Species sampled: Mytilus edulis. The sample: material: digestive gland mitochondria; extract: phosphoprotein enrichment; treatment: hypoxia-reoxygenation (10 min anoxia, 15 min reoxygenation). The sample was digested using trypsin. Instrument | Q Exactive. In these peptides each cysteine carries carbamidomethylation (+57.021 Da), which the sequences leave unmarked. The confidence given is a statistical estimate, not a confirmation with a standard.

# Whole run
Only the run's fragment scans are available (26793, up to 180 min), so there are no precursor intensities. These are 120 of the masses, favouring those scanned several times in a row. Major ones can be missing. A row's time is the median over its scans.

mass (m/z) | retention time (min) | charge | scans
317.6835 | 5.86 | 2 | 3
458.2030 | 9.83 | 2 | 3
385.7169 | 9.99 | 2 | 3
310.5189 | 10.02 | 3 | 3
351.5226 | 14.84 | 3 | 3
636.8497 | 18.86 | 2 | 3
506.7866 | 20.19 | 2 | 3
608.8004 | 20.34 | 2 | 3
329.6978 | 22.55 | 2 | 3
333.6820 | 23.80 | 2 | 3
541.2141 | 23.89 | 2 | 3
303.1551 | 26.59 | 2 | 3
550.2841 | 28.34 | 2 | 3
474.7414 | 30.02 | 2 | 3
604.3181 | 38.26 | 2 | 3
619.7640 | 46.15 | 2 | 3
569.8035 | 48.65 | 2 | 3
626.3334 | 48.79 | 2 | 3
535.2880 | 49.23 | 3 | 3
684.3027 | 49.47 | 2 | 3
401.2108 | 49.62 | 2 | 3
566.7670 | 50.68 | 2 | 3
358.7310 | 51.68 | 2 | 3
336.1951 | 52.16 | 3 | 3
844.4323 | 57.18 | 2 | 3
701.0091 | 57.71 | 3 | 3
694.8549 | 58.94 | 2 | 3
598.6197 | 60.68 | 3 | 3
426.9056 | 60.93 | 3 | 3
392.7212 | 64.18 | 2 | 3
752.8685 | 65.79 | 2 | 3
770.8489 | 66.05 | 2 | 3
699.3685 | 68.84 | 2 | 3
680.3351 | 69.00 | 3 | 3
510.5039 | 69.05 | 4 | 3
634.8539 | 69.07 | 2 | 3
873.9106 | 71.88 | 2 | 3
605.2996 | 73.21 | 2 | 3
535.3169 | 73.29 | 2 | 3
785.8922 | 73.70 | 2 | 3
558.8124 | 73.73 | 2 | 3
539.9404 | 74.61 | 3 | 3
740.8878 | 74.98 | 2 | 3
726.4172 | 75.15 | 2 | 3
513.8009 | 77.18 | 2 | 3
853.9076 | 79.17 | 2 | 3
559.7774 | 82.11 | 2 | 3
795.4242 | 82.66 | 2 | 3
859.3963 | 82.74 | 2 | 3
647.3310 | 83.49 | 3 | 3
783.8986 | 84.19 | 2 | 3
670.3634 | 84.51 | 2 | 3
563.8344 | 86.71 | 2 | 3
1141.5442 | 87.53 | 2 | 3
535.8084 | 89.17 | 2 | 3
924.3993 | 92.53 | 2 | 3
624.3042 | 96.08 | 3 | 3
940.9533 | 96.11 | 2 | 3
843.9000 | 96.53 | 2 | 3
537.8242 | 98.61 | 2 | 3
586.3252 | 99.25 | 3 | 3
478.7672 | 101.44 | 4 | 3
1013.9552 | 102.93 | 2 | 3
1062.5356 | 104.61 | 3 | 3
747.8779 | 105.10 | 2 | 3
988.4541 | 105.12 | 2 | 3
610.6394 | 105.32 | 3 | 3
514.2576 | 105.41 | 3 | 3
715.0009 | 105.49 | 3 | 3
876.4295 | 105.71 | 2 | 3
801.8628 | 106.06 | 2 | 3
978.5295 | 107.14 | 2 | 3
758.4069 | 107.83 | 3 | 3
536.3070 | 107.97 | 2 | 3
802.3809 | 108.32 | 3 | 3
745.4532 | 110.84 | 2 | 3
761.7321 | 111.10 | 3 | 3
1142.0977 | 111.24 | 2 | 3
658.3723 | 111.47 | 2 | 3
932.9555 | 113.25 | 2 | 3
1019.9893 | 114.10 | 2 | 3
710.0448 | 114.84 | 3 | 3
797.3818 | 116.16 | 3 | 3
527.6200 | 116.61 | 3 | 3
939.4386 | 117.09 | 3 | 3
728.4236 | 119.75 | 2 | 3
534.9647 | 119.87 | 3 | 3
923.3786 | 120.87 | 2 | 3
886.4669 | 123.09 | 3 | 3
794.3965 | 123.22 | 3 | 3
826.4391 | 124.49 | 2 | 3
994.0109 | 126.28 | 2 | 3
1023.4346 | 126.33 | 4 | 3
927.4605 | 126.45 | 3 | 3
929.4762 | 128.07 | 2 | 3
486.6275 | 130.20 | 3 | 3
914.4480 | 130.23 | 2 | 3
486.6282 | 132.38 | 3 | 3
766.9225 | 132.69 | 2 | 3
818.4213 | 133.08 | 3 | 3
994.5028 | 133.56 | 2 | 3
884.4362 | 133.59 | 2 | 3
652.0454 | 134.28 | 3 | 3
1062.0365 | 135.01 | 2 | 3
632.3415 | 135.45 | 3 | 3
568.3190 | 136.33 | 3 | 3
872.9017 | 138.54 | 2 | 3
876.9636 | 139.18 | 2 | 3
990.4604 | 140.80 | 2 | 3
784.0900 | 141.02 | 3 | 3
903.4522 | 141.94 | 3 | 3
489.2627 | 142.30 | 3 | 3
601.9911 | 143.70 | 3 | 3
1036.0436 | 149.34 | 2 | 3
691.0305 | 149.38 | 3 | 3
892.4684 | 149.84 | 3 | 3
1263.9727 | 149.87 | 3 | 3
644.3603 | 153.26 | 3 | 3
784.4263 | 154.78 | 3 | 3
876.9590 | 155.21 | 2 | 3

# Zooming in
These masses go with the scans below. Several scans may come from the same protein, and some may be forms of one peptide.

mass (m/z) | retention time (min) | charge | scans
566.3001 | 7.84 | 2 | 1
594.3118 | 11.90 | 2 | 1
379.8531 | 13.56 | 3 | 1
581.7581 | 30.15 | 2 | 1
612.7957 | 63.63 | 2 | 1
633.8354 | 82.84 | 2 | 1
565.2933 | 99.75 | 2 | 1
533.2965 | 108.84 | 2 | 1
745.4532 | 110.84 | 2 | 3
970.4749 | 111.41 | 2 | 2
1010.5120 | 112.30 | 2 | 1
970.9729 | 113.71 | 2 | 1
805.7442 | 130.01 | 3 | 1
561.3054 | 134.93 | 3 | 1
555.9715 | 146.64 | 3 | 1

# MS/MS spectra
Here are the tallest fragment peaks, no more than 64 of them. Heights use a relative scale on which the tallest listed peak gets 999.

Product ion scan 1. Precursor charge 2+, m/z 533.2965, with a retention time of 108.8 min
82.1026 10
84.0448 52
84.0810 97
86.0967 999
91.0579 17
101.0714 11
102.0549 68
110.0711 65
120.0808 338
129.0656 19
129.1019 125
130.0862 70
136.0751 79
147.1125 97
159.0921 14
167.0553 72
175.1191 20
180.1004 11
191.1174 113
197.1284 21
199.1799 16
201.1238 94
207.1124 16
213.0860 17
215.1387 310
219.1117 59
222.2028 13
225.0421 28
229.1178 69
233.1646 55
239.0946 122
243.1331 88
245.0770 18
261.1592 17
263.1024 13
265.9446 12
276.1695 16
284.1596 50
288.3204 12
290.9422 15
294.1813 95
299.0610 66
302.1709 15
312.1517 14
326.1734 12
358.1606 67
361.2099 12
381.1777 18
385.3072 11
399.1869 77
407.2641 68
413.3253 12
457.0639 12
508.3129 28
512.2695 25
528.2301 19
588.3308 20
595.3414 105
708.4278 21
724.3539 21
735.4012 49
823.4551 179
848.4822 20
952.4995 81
Assigned peaks: 84.0448 imm. E-H2O | 84.0810 imm. K-NH3 | 86.0967 imm. L/I | 102.0549 imm. E | 120.0808 imm. F | 129.1019 y1-H2O | 130.0862 y1-NH3 | 147.1125 y1 | 201.1238 int. IS | 215.1387 a2 | 229.1178 int. DI | 233.1646 int. LF-CO | 243.1331 b2 | 245.0770 int. ED | 261.1592 int. LF | 276.1695 y2-H2O | 284.1596 int. IST-H2O | 294.1813 y2 | 302.1709 int. IST | 358.1606 b3 | 407.2641 y3 | 508.3129 y4 | 595.3414 y5 | 708.4278 y6 | 823.4551 y7 | 952.4995 y8
Peptide matches: {"LEDISTLFK": 0.99}

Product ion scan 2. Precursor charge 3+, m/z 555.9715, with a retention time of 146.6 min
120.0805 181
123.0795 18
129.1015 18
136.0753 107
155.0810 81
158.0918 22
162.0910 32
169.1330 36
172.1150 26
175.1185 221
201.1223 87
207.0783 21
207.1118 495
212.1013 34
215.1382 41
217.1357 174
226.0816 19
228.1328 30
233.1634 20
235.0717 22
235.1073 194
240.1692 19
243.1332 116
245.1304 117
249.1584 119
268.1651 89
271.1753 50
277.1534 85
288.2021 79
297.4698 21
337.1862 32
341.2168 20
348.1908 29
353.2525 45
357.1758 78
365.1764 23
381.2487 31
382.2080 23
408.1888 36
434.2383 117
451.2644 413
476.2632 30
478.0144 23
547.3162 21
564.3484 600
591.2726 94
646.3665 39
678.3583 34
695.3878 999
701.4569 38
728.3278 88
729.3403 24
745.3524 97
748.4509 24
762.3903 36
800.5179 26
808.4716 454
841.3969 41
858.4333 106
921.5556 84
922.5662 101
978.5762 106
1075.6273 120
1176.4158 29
Assigned peaks: 120.0805 imm. F | 136.0753 imm. Y | 155.0810 int. PG | 158.0918 y1-NH3 | 175.1185 y1 | 207.1118 a2 | 212.1013 int. NP | 215.1382 int. LE-CO | 217.1357 int. IM-CO | 235.1073 b2 | 243.1332 int. LE | 245.1304 int. IM | 249.1584 int. LY-CO | 268.1651 int. PGL | 271.1753 y2-NH3 | 277.1534 int. LY | 288.2021 y2 | 348.1908 b3 | 357.1758 int. LEN | 381.2487 int. PGLI | 382.2080 int. NPGL | 434.2383 y3-NH3 | 451.2644 y3 | 547.3162 y4-NH3 | 564.3484 y4 | 591.2726 b5 | 678.3583 y5-NH3 | 695.3878 y5 | 728.3278 b7-NH3 | 745.3524 b7 | 808.4716 y6 | 858.4333 b8 | 921.5556 y7 | 978.5762 y8 | 1075.6273 y9
Peptide matches: {"SFLENPGLIMLYLR": 0.99}

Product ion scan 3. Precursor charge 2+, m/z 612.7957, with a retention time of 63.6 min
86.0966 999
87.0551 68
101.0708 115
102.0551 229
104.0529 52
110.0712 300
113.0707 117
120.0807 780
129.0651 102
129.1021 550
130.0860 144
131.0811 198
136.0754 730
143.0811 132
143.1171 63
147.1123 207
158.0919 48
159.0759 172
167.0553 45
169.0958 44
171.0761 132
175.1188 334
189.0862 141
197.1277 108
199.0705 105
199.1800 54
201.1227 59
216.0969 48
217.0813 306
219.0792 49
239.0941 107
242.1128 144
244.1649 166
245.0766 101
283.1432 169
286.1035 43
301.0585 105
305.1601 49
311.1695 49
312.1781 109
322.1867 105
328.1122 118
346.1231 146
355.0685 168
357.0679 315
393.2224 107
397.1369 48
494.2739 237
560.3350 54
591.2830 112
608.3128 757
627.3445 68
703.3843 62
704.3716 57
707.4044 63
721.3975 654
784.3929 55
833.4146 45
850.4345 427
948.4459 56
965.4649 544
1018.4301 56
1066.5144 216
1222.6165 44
Assigned peaks: 86.0966 imm. L/I | 87.0551 imm. N | 102.0551 imm. E | 120.0807 imm. F | 131.0811 a2 | 158.0919 y1-NH3 | 159.0759 b2 | 171.0761 int. ST-H2O | 175.1188 y1 | 189.0862 int. ST | 199.0705 int. TD-H2O | 216.0969 int. NT | 217.0813 int. TD | 242.1128 b3-H2O | 245.0766 int. DE | 305.1601 y2-NH3 | 322.1867 y2 | 328.1122 int. TDE-H2O | 346.1231 int. TDE | 393.2224 y3 | 494.2739 y4 | 591.2830 y5-NH3 | 608.3128 y5 | 703.3843 y6-H2O | 704.3716 y6-NH3 | 721.3975 y6 | 833.4146 y7-NH3 | 850.4345 y7 | 948.4459 y8-NH3 | 965.4649 y8 | 1066.5144 y9
Peptide matches: {"ASTDEINTAFR": 0.99}

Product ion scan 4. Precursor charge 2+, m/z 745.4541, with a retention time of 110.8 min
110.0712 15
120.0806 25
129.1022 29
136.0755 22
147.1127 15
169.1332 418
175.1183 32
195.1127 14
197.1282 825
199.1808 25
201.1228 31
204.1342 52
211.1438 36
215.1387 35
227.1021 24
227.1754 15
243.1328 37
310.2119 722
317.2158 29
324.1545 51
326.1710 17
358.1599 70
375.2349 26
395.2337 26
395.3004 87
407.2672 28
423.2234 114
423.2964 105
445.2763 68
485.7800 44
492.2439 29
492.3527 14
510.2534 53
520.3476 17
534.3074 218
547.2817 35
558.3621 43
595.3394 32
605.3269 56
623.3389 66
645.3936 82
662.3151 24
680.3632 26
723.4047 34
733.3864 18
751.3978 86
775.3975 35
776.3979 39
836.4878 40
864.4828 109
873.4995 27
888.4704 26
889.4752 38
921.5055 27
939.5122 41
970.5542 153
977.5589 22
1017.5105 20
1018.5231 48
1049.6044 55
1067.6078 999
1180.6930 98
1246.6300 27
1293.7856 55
Assigned peaks: 129.1022 y1-H2O | 147.1127 y1 | 169.1332 a2 | 195.1127 int. PP | 197.1282 b2 | 199.1808 int. IL-CO | 201.1228 int. SI | 204.1342 y2 | 211.1438 int. LP | 227.1021 int. PE | 227.1754 int. IL | 310.2119 b3 | 317.2158 y3 | 324.1545 int. PPE | 326.1710 int. PEV | 395.3004 a4 | 423.2234 int. PPEV | 423.2964 b4 | 445.2763 y5 | 485.7800 y10++ | 492.3527 a5 | 510.2534 int. PPEVS | 520.3476 b5 | 534.3074 y11++ | 558.3621 y6 | 623.3389 int. PPEVSI | 645.3936 y7 | 873.4995 y9 | 970.5542 y10 | 1049.6044 y11-H2O | 1067.6078 y11 | 1180.6930 y12 | 1293.7856 y13
Peptide matches: {"PVILPPEVSIGALGK": 0.99}

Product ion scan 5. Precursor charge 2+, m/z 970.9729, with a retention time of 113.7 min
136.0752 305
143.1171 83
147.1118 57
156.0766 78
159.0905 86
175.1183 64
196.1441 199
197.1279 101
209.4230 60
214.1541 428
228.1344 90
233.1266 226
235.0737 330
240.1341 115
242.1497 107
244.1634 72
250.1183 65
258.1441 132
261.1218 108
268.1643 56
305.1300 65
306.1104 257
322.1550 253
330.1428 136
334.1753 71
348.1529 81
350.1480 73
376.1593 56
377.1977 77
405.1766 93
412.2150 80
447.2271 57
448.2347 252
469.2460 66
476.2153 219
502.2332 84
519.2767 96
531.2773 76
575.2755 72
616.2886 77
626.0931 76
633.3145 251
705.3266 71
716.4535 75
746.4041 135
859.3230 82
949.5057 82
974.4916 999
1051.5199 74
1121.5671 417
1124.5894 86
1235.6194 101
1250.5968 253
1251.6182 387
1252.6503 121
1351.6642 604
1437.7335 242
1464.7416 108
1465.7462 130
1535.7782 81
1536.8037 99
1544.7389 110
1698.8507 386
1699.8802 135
Assigned peaks: 143.1171 a2 | 147.1118 y1 | 240.1341 b3-H2O | 258.1441 b3 | 306.1104 int. SM[Oxidation]A | 405.1766 b4 | 412.2150 b5-CH4SO | 448.2347 y4 | 476.2153 b5 | 519.2767 y5 | 616.2886 y6-NH3 | 633.3145 y6 | 746.4041 y7 | 974.4916 y9 | 1121.5671 y10 | 1250.5968 y11 | 1351.6642 y12 | 1464.7416 y13 | 1465.7462 y13 M+1 | 1535.7782 y14
Peptide matches: {"AVSM[Oxidation]ALTEFPMLNASVDK via the M+1 peak": 0.90}

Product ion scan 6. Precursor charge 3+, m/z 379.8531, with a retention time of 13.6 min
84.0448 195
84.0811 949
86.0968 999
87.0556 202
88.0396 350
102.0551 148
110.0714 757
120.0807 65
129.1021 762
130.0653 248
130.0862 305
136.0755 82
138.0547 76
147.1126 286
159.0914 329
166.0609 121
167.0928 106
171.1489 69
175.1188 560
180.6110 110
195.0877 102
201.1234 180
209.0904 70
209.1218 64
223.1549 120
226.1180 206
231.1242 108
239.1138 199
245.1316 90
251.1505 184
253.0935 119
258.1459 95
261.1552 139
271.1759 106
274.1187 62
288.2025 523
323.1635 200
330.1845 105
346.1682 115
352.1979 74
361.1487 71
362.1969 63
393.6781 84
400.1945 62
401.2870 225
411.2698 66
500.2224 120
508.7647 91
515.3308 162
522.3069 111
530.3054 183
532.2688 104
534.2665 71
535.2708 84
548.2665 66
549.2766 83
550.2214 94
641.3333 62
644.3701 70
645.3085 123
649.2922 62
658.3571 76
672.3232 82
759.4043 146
Assigned peaks: 84.0811 imm. K-NH3 | 86.0968 imm. L/I | 87.0556 imm. N | 88.0396 imm. D | 110.0714 imm. H | 129.1021 y1-H2O | 130.0862 y1-NH3 | 147.1126 y1 | 159.0914 imm. W | 239.1138 b2 | 245.1316 b4++ | 261.1552 y2 | 346.1682 y8+++ | 352.1979 b3 | 393.6781 y6++ | 534.2665 y4 | 649.2922 y5
Peptide matches: {"THLHDSWNK": 0.99}

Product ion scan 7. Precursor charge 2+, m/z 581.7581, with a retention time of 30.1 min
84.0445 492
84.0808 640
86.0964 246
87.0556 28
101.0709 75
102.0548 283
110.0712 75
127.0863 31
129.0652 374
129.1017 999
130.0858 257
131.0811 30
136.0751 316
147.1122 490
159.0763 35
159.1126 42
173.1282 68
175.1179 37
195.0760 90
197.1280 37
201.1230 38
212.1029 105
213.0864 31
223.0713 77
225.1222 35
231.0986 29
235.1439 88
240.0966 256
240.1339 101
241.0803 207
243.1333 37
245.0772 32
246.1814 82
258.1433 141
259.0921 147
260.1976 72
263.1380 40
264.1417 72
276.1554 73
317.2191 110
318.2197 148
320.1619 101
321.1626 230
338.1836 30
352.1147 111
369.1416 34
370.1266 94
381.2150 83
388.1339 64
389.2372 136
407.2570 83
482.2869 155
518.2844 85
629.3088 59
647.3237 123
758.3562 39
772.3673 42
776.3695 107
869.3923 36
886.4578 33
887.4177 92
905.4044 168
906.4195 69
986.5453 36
Assigned peaks: 84.0445 imm. E-H2O | 84.0808 imm. K-NH3 | 86.0964 imm. L/I | 101.0709 imm. Q | 102.0548 a1 | 129.1017 y1-H2O | 130.0858 y1-NH3 | 147.1122 y1 | 240.0966 b2-H2O | 241.0803 b2-NH3 | 258.1433 y2-H2O | 276.1554 y2 | 369.1416 b3-H2O | 370.1266 b3-NH3 | 388.1339 int. EEE | 389.2372 y3 | 518.2844 y4 | 629.3088 y5-H2O | 647.3237 y5 | 758.3562 y6-H2O | 776.3695 y6 | 905.4044 y7
Peptide matches: {"EQEEEELEK": 0.99}

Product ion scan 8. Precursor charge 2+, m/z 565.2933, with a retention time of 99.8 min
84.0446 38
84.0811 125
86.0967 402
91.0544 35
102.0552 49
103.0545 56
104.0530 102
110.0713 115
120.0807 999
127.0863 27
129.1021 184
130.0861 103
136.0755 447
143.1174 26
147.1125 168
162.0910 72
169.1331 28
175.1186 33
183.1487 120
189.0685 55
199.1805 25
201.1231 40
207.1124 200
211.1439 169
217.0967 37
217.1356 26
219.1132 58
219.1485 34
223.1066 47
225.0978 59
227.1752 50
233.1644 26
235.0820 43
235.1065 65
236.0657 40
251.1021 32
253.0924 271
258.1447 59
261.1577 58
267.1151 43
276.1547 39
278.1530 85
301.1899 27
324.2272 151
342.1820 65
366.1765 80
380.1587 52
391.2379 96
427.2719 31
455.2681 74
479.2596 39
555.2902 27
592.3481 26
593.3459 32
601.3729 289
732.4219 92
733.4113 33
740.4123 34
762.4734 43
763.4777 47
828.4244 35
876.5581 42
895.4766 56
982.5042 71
Assigned peaks: 84.0811 imm. K-NH3 | 86.0967 imm. L/I | 104.0530 imm. M | 120.0807 imm. F | 129.1021 y1-H2O | 130.0861 y1-NH3 | 136.0755 imm. Y | 147.1125 y1 | 183.1487 int. PI-CO | 199.1805 int. II-CO | 207.1124 a2 | 211.1439 int. PI | 217.0967 b2-H2O | 223.1066 int. SY-CO | 227.1752 int. II | 235.1065 b2 | 251.1021 int. SY | 278.1530 y2 | 301.1899 y5++ | 324.2272 int. PII | 342.1820 int. MPI | 380.1587 b3-H2O | 391.2379 y3 | 455.2681 int. MPII | 601.3729 y5 | 895.4766 y7 | 982.5042 y8
Peptide matches: {"FSYMPIIMK": 0.99}

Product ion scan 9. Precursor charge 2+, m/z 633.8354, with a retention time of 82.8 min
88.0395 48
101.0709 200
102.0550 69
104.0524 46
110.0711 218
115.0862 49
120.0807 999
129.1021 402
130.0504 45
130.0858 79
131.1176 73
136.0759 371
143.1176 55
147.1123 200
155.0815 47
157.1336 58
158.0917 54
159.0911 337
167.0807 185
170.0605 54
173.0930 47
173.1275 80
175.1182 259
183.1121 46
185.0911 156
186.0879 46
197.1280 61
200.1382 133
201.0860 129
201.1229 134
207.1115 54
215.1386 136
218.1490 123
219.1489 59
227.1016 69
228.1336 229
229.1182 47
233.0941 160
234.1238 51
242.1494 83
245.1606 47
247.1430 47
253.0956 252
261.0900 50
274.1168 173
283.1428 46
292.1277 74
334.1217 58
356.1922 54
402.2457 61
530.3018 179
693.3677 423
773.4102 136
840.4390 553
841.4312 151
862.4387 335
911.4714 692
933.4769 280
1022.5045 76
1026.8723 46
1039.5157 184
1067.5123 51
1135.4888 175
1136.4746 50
Assigned peaks: 101.0709 imm. Q | 120.0807 imm. F | 136.0759 imm. Y | 158.0917 y1-NH3 | 175.1182 y1 | 200.1382 a3 | 228.1336 b3 | 242.1494 int. LQ | 292.1277 int. YQ | 356.1922 b4 | 402.2457 y3 | 530.3018 y4 | 693.3677 y5 | 840.4390 y6 | 911.4714 y7 | 1022.5045 y8-NH3
Peptide matches: {"GGLQAFYQINR": 0.99}

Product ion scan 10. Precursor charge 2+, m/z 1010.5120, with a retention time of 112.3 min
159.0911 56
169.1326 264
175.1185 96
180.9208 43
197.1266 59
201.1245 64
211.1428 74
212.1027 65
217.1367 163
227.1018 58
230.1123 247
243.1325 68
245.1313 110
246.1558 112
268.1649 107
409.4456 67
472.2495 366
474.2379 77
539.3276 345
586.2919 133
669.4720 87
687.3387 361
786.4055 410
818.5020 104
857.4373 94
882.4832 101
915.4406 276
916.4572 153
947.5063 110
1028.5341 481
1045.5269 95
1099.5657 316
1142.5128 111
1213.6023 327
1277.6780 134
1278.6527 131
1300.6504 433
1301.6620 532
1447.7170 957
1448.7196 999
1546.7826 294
Assigned peaks: 175.1185 y1 | 201.1245 int. VT | 212.1027 int. NP | 217.1367 a2 | 227.1018 int. PE | 230.1123 int. TQ | 243.1325 int. LE | 245.1313 b2 | 246.1558 y2 | 472.2495 y4 | 474.2379 b4 | 586.2919 y5 | 687.3387 y6 | 786.4055 y7 | 915.4406 y8 | 1028.5341 y9 | 1099.5657 y10 | 1213.6023 y11 | 1300.6504 y12 | 1301.6620 y12 M+1 | 1447.7170 y13 | 1448.7196 y13 M+1 | 1546.7826 y14
Peptide matches: {"LMTQVFSNALEVTNPEAR": 0.99}

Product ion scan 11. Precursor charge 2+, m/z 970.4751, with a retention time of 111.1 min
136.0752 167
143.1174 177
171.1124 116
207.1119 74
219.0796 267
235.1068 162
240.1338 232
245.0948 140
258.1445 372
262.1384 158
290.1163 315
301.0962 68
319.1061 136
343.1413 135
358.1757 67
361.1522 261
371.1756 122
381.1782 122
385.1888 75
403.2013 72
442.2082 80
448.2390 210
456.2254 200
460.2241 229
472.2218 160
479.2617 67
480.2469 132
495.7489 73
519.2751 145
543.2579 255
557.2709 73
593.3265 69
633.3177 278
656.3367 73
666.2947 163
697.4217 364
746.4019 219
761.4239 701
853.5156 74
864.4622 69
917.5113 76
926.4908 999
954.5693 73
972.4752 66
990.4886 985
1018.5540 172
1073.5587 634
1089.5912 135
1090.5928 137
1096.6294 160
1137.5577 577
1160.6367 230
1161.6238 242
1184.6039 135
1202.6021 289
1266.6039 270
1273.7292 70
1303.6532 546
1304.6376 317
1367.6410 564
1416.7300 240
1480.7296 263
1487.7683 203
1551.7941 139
Assigned peaks: 143.1174 a2 | 171.1124 b2 | 240.1338 b3-H2O | 258.1445 b3 | 262.1384 y2 | 290.1163 int. SMA | 358.1757 int. PM[Oxidation]L | 371.1756 b4-H2O | 403.2013 int. SMAL | 442.2082 b5-H2O | 448.2390 y4 | 460.2241 b5 | 472.2218 int. PM[Oxidation]LN | 495.7489 y9++ | 519.2751 y5 | 543.2579 int. PM[Oxidation]LNA | 633.3177 y6 | 656.3367 b7-H2O | 746.4019 y7 | 926.4908 y9-CH4SO | 972.4752 y9-H2O | 990.4886 y9 | 1073.5587 y10-CH4SO | 1137.5577 y10 | 1202.6021 y11-CH4SO | 1266.6039 y11 | 1303.6532 y12-CH4SO | 1367.6410 y12 | 1416.7300 y13-CH4SO | 1480.7296 y13 | 1487.7683 y14-CH4SO
Peptide matches: {"AVSMALTEFPM[Oxidation]LNASVDK": 0.99}
Probably mixed in: YAICSAIAATGVPALVM[Oxidation]SK, 2+, precursor 970.01. Ions: 235.1068 b2 | 381.1782 y3 | 480.2469 y4 | 666.2947 b6 | 761.4239 y7 | 917.5113 y9 | 1018.5540 y10 | 1089.5912 y11 | 1160.6367 y12

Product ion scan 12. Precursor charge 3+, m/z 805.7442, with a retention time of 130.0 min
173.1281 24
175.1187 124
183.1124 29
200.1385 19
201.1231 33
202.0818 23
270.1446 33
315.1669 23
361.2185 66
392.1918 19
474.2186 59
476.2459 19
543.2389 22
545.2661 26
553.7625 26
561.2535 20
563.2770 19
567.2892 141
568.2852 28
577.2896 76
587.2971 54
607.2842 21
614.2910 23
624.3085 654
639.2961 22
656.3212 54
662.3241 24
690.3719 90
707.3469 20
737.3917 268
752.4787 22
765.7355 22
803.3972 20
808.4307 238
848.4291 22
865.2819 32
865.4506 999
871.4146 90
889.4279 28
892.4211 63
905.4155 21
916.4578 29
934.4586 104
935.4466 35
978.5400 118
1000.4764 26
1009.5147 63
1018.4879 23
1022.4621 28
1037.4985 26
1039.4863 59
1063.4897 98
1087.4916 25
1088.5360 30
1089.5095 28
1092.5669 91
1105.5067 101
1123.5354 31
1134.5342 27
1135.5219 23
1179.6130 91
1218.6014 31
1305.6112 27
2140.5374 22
Assigned peaks: 173.1281 int. LS-CO | 175.1187 y1 | 183.1124 int. LS-H2O | 201.1231 int. LS | 202.0818 int. SN | 315.1669 int. LSN | 392.1918 y3-NH3 | 474.2186 b5 | 567.2892 y5 | 587.2971 b6 | 607.2842 y6-NH3 | 624.3085 y6 | 656.3212 b7-H2O | 690.3719 y14++ | 737.3917 y7 | 808.4307 y8 | 848.4291 y9-NH3 | 865.4506 y9 | 871.4146 b10-H2O | 889.4279 b10 | 978.5400 y10 | 1018.4879 b11-H2O | 1092.5669 y11 | 1105.5067 b12-H2O | 1123.5354 b12 | 1179.6130 y12 | 1218.6014 b13-H2O
Peptide matches: {"LGTSDLSGGTFSLSNIGAIGGTYAR": 0.99}

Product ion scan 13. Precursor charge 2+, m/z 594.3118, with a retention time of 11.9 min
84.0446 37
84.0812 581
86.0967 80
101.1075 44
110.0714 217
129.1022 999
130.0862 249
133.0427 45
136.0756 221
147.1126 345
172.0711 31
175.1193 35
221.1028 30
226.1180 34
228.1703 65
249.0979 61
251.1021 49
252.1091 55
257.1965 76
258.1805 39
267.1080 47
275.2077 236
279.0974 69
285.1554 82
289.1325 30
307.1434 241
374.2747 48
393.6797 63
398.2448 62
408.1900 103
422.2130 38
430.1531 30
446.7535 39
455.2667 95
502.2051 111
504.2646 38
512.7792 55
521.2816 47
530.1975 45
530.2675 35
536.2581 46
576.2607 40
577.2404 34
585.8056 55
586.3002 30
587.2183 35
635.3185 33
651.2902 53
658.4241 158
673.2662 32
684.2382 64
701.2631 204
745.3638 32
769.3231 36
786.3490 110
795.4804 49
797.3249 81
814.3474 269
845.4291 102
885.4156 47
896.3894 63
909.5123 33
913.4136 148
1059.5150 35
Assigned peaks: 84.0812 imm. K-NH3 | 86.0967 imm. L/I | 101.1075 imm. K | 110.0714 imm. H | 129.1022 y1-H2O | 130.0862 y1-NH3 | 136.0756 imm. Y | 147.1126 y1 | 172.0711 int. GN | 228.1703 int. VK | 251.1021 a2 | 252.1091 int. NH | 257.1965 y2-H2O | 258.1805 y2-NH3 | 275.2077 y2 | 279.0974 b2 | 285.1554 int. GNI | 374.2747 y3 | 398.2448 y7++ | 422.2130 int. HGNI | 446.7535 y8-NH3++ | 455.2667 y8++ | 502.2051 a4 | 504.2646 y9-NH3++ | 512.7792 y9++ | 530.1975 b4 | 587.2183 b5 | 658.4241 y6 | 673.2662 a6 | 684.2382 b6-NH3 | 701.2631 b6 | 786.3490 a7 | 795.4804 y7 | 797.3249 b7-NH3 | 814.3474 b7 | 885.4156 a8 | 896.3894 b8-NH3 | 913.4136 b8
Peptide matches: {"YDNHGNIVKK": 0.99}

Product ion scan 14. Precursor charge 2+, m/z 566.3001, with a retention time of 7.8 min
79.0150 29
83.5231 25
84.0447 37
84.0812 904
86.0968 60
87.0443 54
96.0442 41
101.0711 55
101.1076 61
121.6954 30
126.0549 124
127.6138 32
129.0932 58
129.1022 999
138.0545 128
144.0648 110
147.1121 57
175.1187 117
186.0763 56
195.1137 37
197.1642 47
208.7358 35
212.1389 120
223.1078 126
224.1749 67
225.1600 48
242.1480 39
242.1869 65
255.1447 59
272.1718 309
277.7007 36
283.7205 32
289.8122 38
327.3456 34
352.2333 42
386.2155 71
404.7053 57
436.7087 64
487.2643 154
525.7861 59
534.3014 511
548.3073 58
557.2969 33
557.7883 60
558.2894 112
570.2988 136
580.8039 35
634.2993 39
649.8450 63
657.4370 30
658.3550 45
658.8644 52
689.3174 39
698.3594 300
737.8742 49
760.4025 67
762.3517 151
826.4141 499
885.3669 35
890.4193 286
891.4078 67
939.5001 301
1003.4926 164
Assigned peaks: 84.0447 imm. Q-NH3 | 84.0812 imm. K-NH3 | 86.0968 imm. L/I | 101.0711 imm. Q | 101.1076 a1 | 175.1187 y1 | 224.1749 b2-H2O | 225.1600 b2-NH3 | 242.1869 b2 | 255.1447 y2-NH3 | 272.1718 y2 | 352.2333 b3-H2O | 386.2155 y3 | 436.7087 y7-H2O++ | 487.2643 y4 | 534.3014 precursor-CH4SO++ | 557.2969 precursor-H2O++ | 557.7883 precursor-NH3++ | 570.2988 y5-CH4SO | 634.2993 y5 | 698.3594 y6-CH4SO | 762.3517 y6 | 826.4141 y7-CH4SO | 890.4193 y7 | 939.5001 y8-CH4SO | 1003.4926 y8
Peptide matches: {"KLQQM[Oxidation]TNPR": 0.99}

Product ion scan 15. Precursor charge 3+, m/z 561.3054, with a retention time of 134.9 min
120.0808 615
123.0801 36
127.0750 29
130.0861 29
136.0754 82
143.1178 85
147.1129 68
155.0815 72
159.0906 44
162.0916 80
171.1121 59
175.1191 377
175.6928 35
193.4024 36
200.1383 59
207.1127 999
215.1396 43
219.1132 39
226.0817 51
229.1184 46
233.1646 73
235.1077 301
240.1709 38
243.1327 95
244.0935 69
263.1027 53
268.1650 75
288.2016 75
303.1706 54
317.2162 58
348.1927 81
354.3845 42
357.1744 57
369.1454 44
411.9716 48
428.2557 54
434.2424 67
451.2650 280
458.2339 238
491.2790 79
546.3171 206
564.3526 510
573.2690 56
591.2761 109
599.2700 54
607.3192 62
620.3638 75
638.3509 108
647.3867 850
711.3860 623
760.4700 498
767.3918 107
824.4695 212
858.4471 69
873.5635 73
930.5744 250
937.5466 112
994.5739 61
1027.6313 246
Compared with scan 2, the neutral mass is about 16.00 Da heavier. Shared peaks include scan 2's b2, b3, b5, y1, y2, y3 and y4. Shifted by that mass: that scan's y5 to 711.3860, y6 to 824.4695, y7 to 937.5466, y8 to 994.5739.
Assigned peaks: 120.0808 imm. F | 136.0754 imm. Y | 143.1178 int. GL-CO | 155.0815 int. PG | 171.1121 int. GL | 175.1191 y1 | 207.1127 a2 | 215.1396 int. LE-CO | 226.0817 int. EN-H2O | 235.1077 b2 | 243.1327 int. LE | 244.0935 int. EN | 268.1650 int. PGL | 288.2016 y2 | 348.1927 b3 | 357.1744 int. LEN | 434.2424 y3-NH3 | 451.2650 y3 | 546.3171 y9++ | 564.3526 y4 | 573.2690 b5-H2O | 591.2761 b5 | 647.3867 y5-CH4SO | 711.3860 y5 | 760.4700 y6-CH4SO | 824.4695 y6 | 930.5744 y8-CH4SO | 937.5466 y7 | 994.5739 y8 | 1027.6313 y9-CH4SO
Peptide matches: {"SFLENPGLIM[Oxidation]LYLR": 0.99}

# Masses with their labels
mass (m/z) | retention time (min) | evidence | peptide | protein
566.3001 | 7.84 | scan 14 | KLQQM[Oxidation]TNPR | DNAJC11 (A0A8S3TCL9)
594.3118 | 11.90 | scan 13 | YDNHGNIVKK | Dihydrolipoamide acetyltransferase component of pyruvate dehydrogenase complex (A0A8S3TA35)
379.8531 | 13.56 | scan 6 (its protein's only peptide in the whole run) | THLHDSWNK | Protein sleepless (A0A8S3QZX6) (rests on one peptide)
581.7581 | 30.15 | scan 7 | EQEEEELEK | DNAJC11 (A0A8S3TCL9)
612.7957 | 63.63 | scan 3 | ASTDEINTAFR | DNAJC11 (A0A8S3TCL9)
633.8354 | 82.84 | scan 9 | GGLQAFYQINR | DNAJC11 (A0A8S3TCL9)
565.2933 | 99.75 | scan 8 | FSYMPIIMK | Dihydrolipoamide acetyltransferase component of pyruvate dehydrogenase complex (A0A8S3TA35)
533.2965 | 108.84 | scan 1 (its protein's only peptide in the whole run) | LEDISTLFK | Uncharacterized protein (A0A8S3T628) (rests on one peptide)
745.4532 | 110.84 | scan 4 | PVILPPEVSIGALGK | Dihydrolipoamide acetyltransferase component of pyruvate dehydrogenase complex (A0A8S3TA35)
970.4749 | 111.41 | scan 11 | AVSMALTEFPM[Oxidation]LNASVDK | Dihydrolipoamide acetyltransferase component of pyruvate dehydrogenase complex (A0A8S3TA35)
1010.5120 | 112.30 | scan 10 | LMTQVFSNALEVTNPEAR | a variant or close relative of Uncharacterized protein (A0A8S3U979)
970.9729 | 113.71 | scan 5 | AVSM[Oxidation]ALTEFPMLNASVDK via the M+1 peak | Dihydrolipoamide acetyltransferase component of pyruvate dehydrogenase complex (A0A8S3TA35)
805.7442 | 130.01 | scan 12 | LGTSDLSGGTFSLSNIGAIGGTYAR | Dihydrolipoamide acetyltransferase component of pyruvate dehydrogenase complex (A0A8S3TA35)
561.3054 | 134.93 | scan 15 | SFLENPGLIM[Oxidation]LYLR | Dihydrolipoamide acetyltransferase component of pyruvate dehydrogenase complex (A0A8S3TA35)
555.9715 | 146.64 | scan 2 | SFLENPGLIMLYLR | Dihydrolipoamide acetyltransferase component of pyruvate dehydrogenase complex (A0A8S3TA35)

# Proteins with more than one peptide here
- Scans 2, 4, 5, 8, 11, 12, 13 and 15: 6 peptides of Dihydrolipoamide acetyltransferase component of pyruvate dehydrogenase complex (MEDL_43426, A0A8S3TA35). These scans cover residues 316-342, 397-436, 443-452 and 480-493 of its 493 residues.
- Scans 3, 7, 9 and 14: 4 peptides of DNAJC11 (MEDL_44053, A0A8S3TCL9). These scans cover residues 25-35, 115-123, 215-225 and 410-418 of its 542 residues.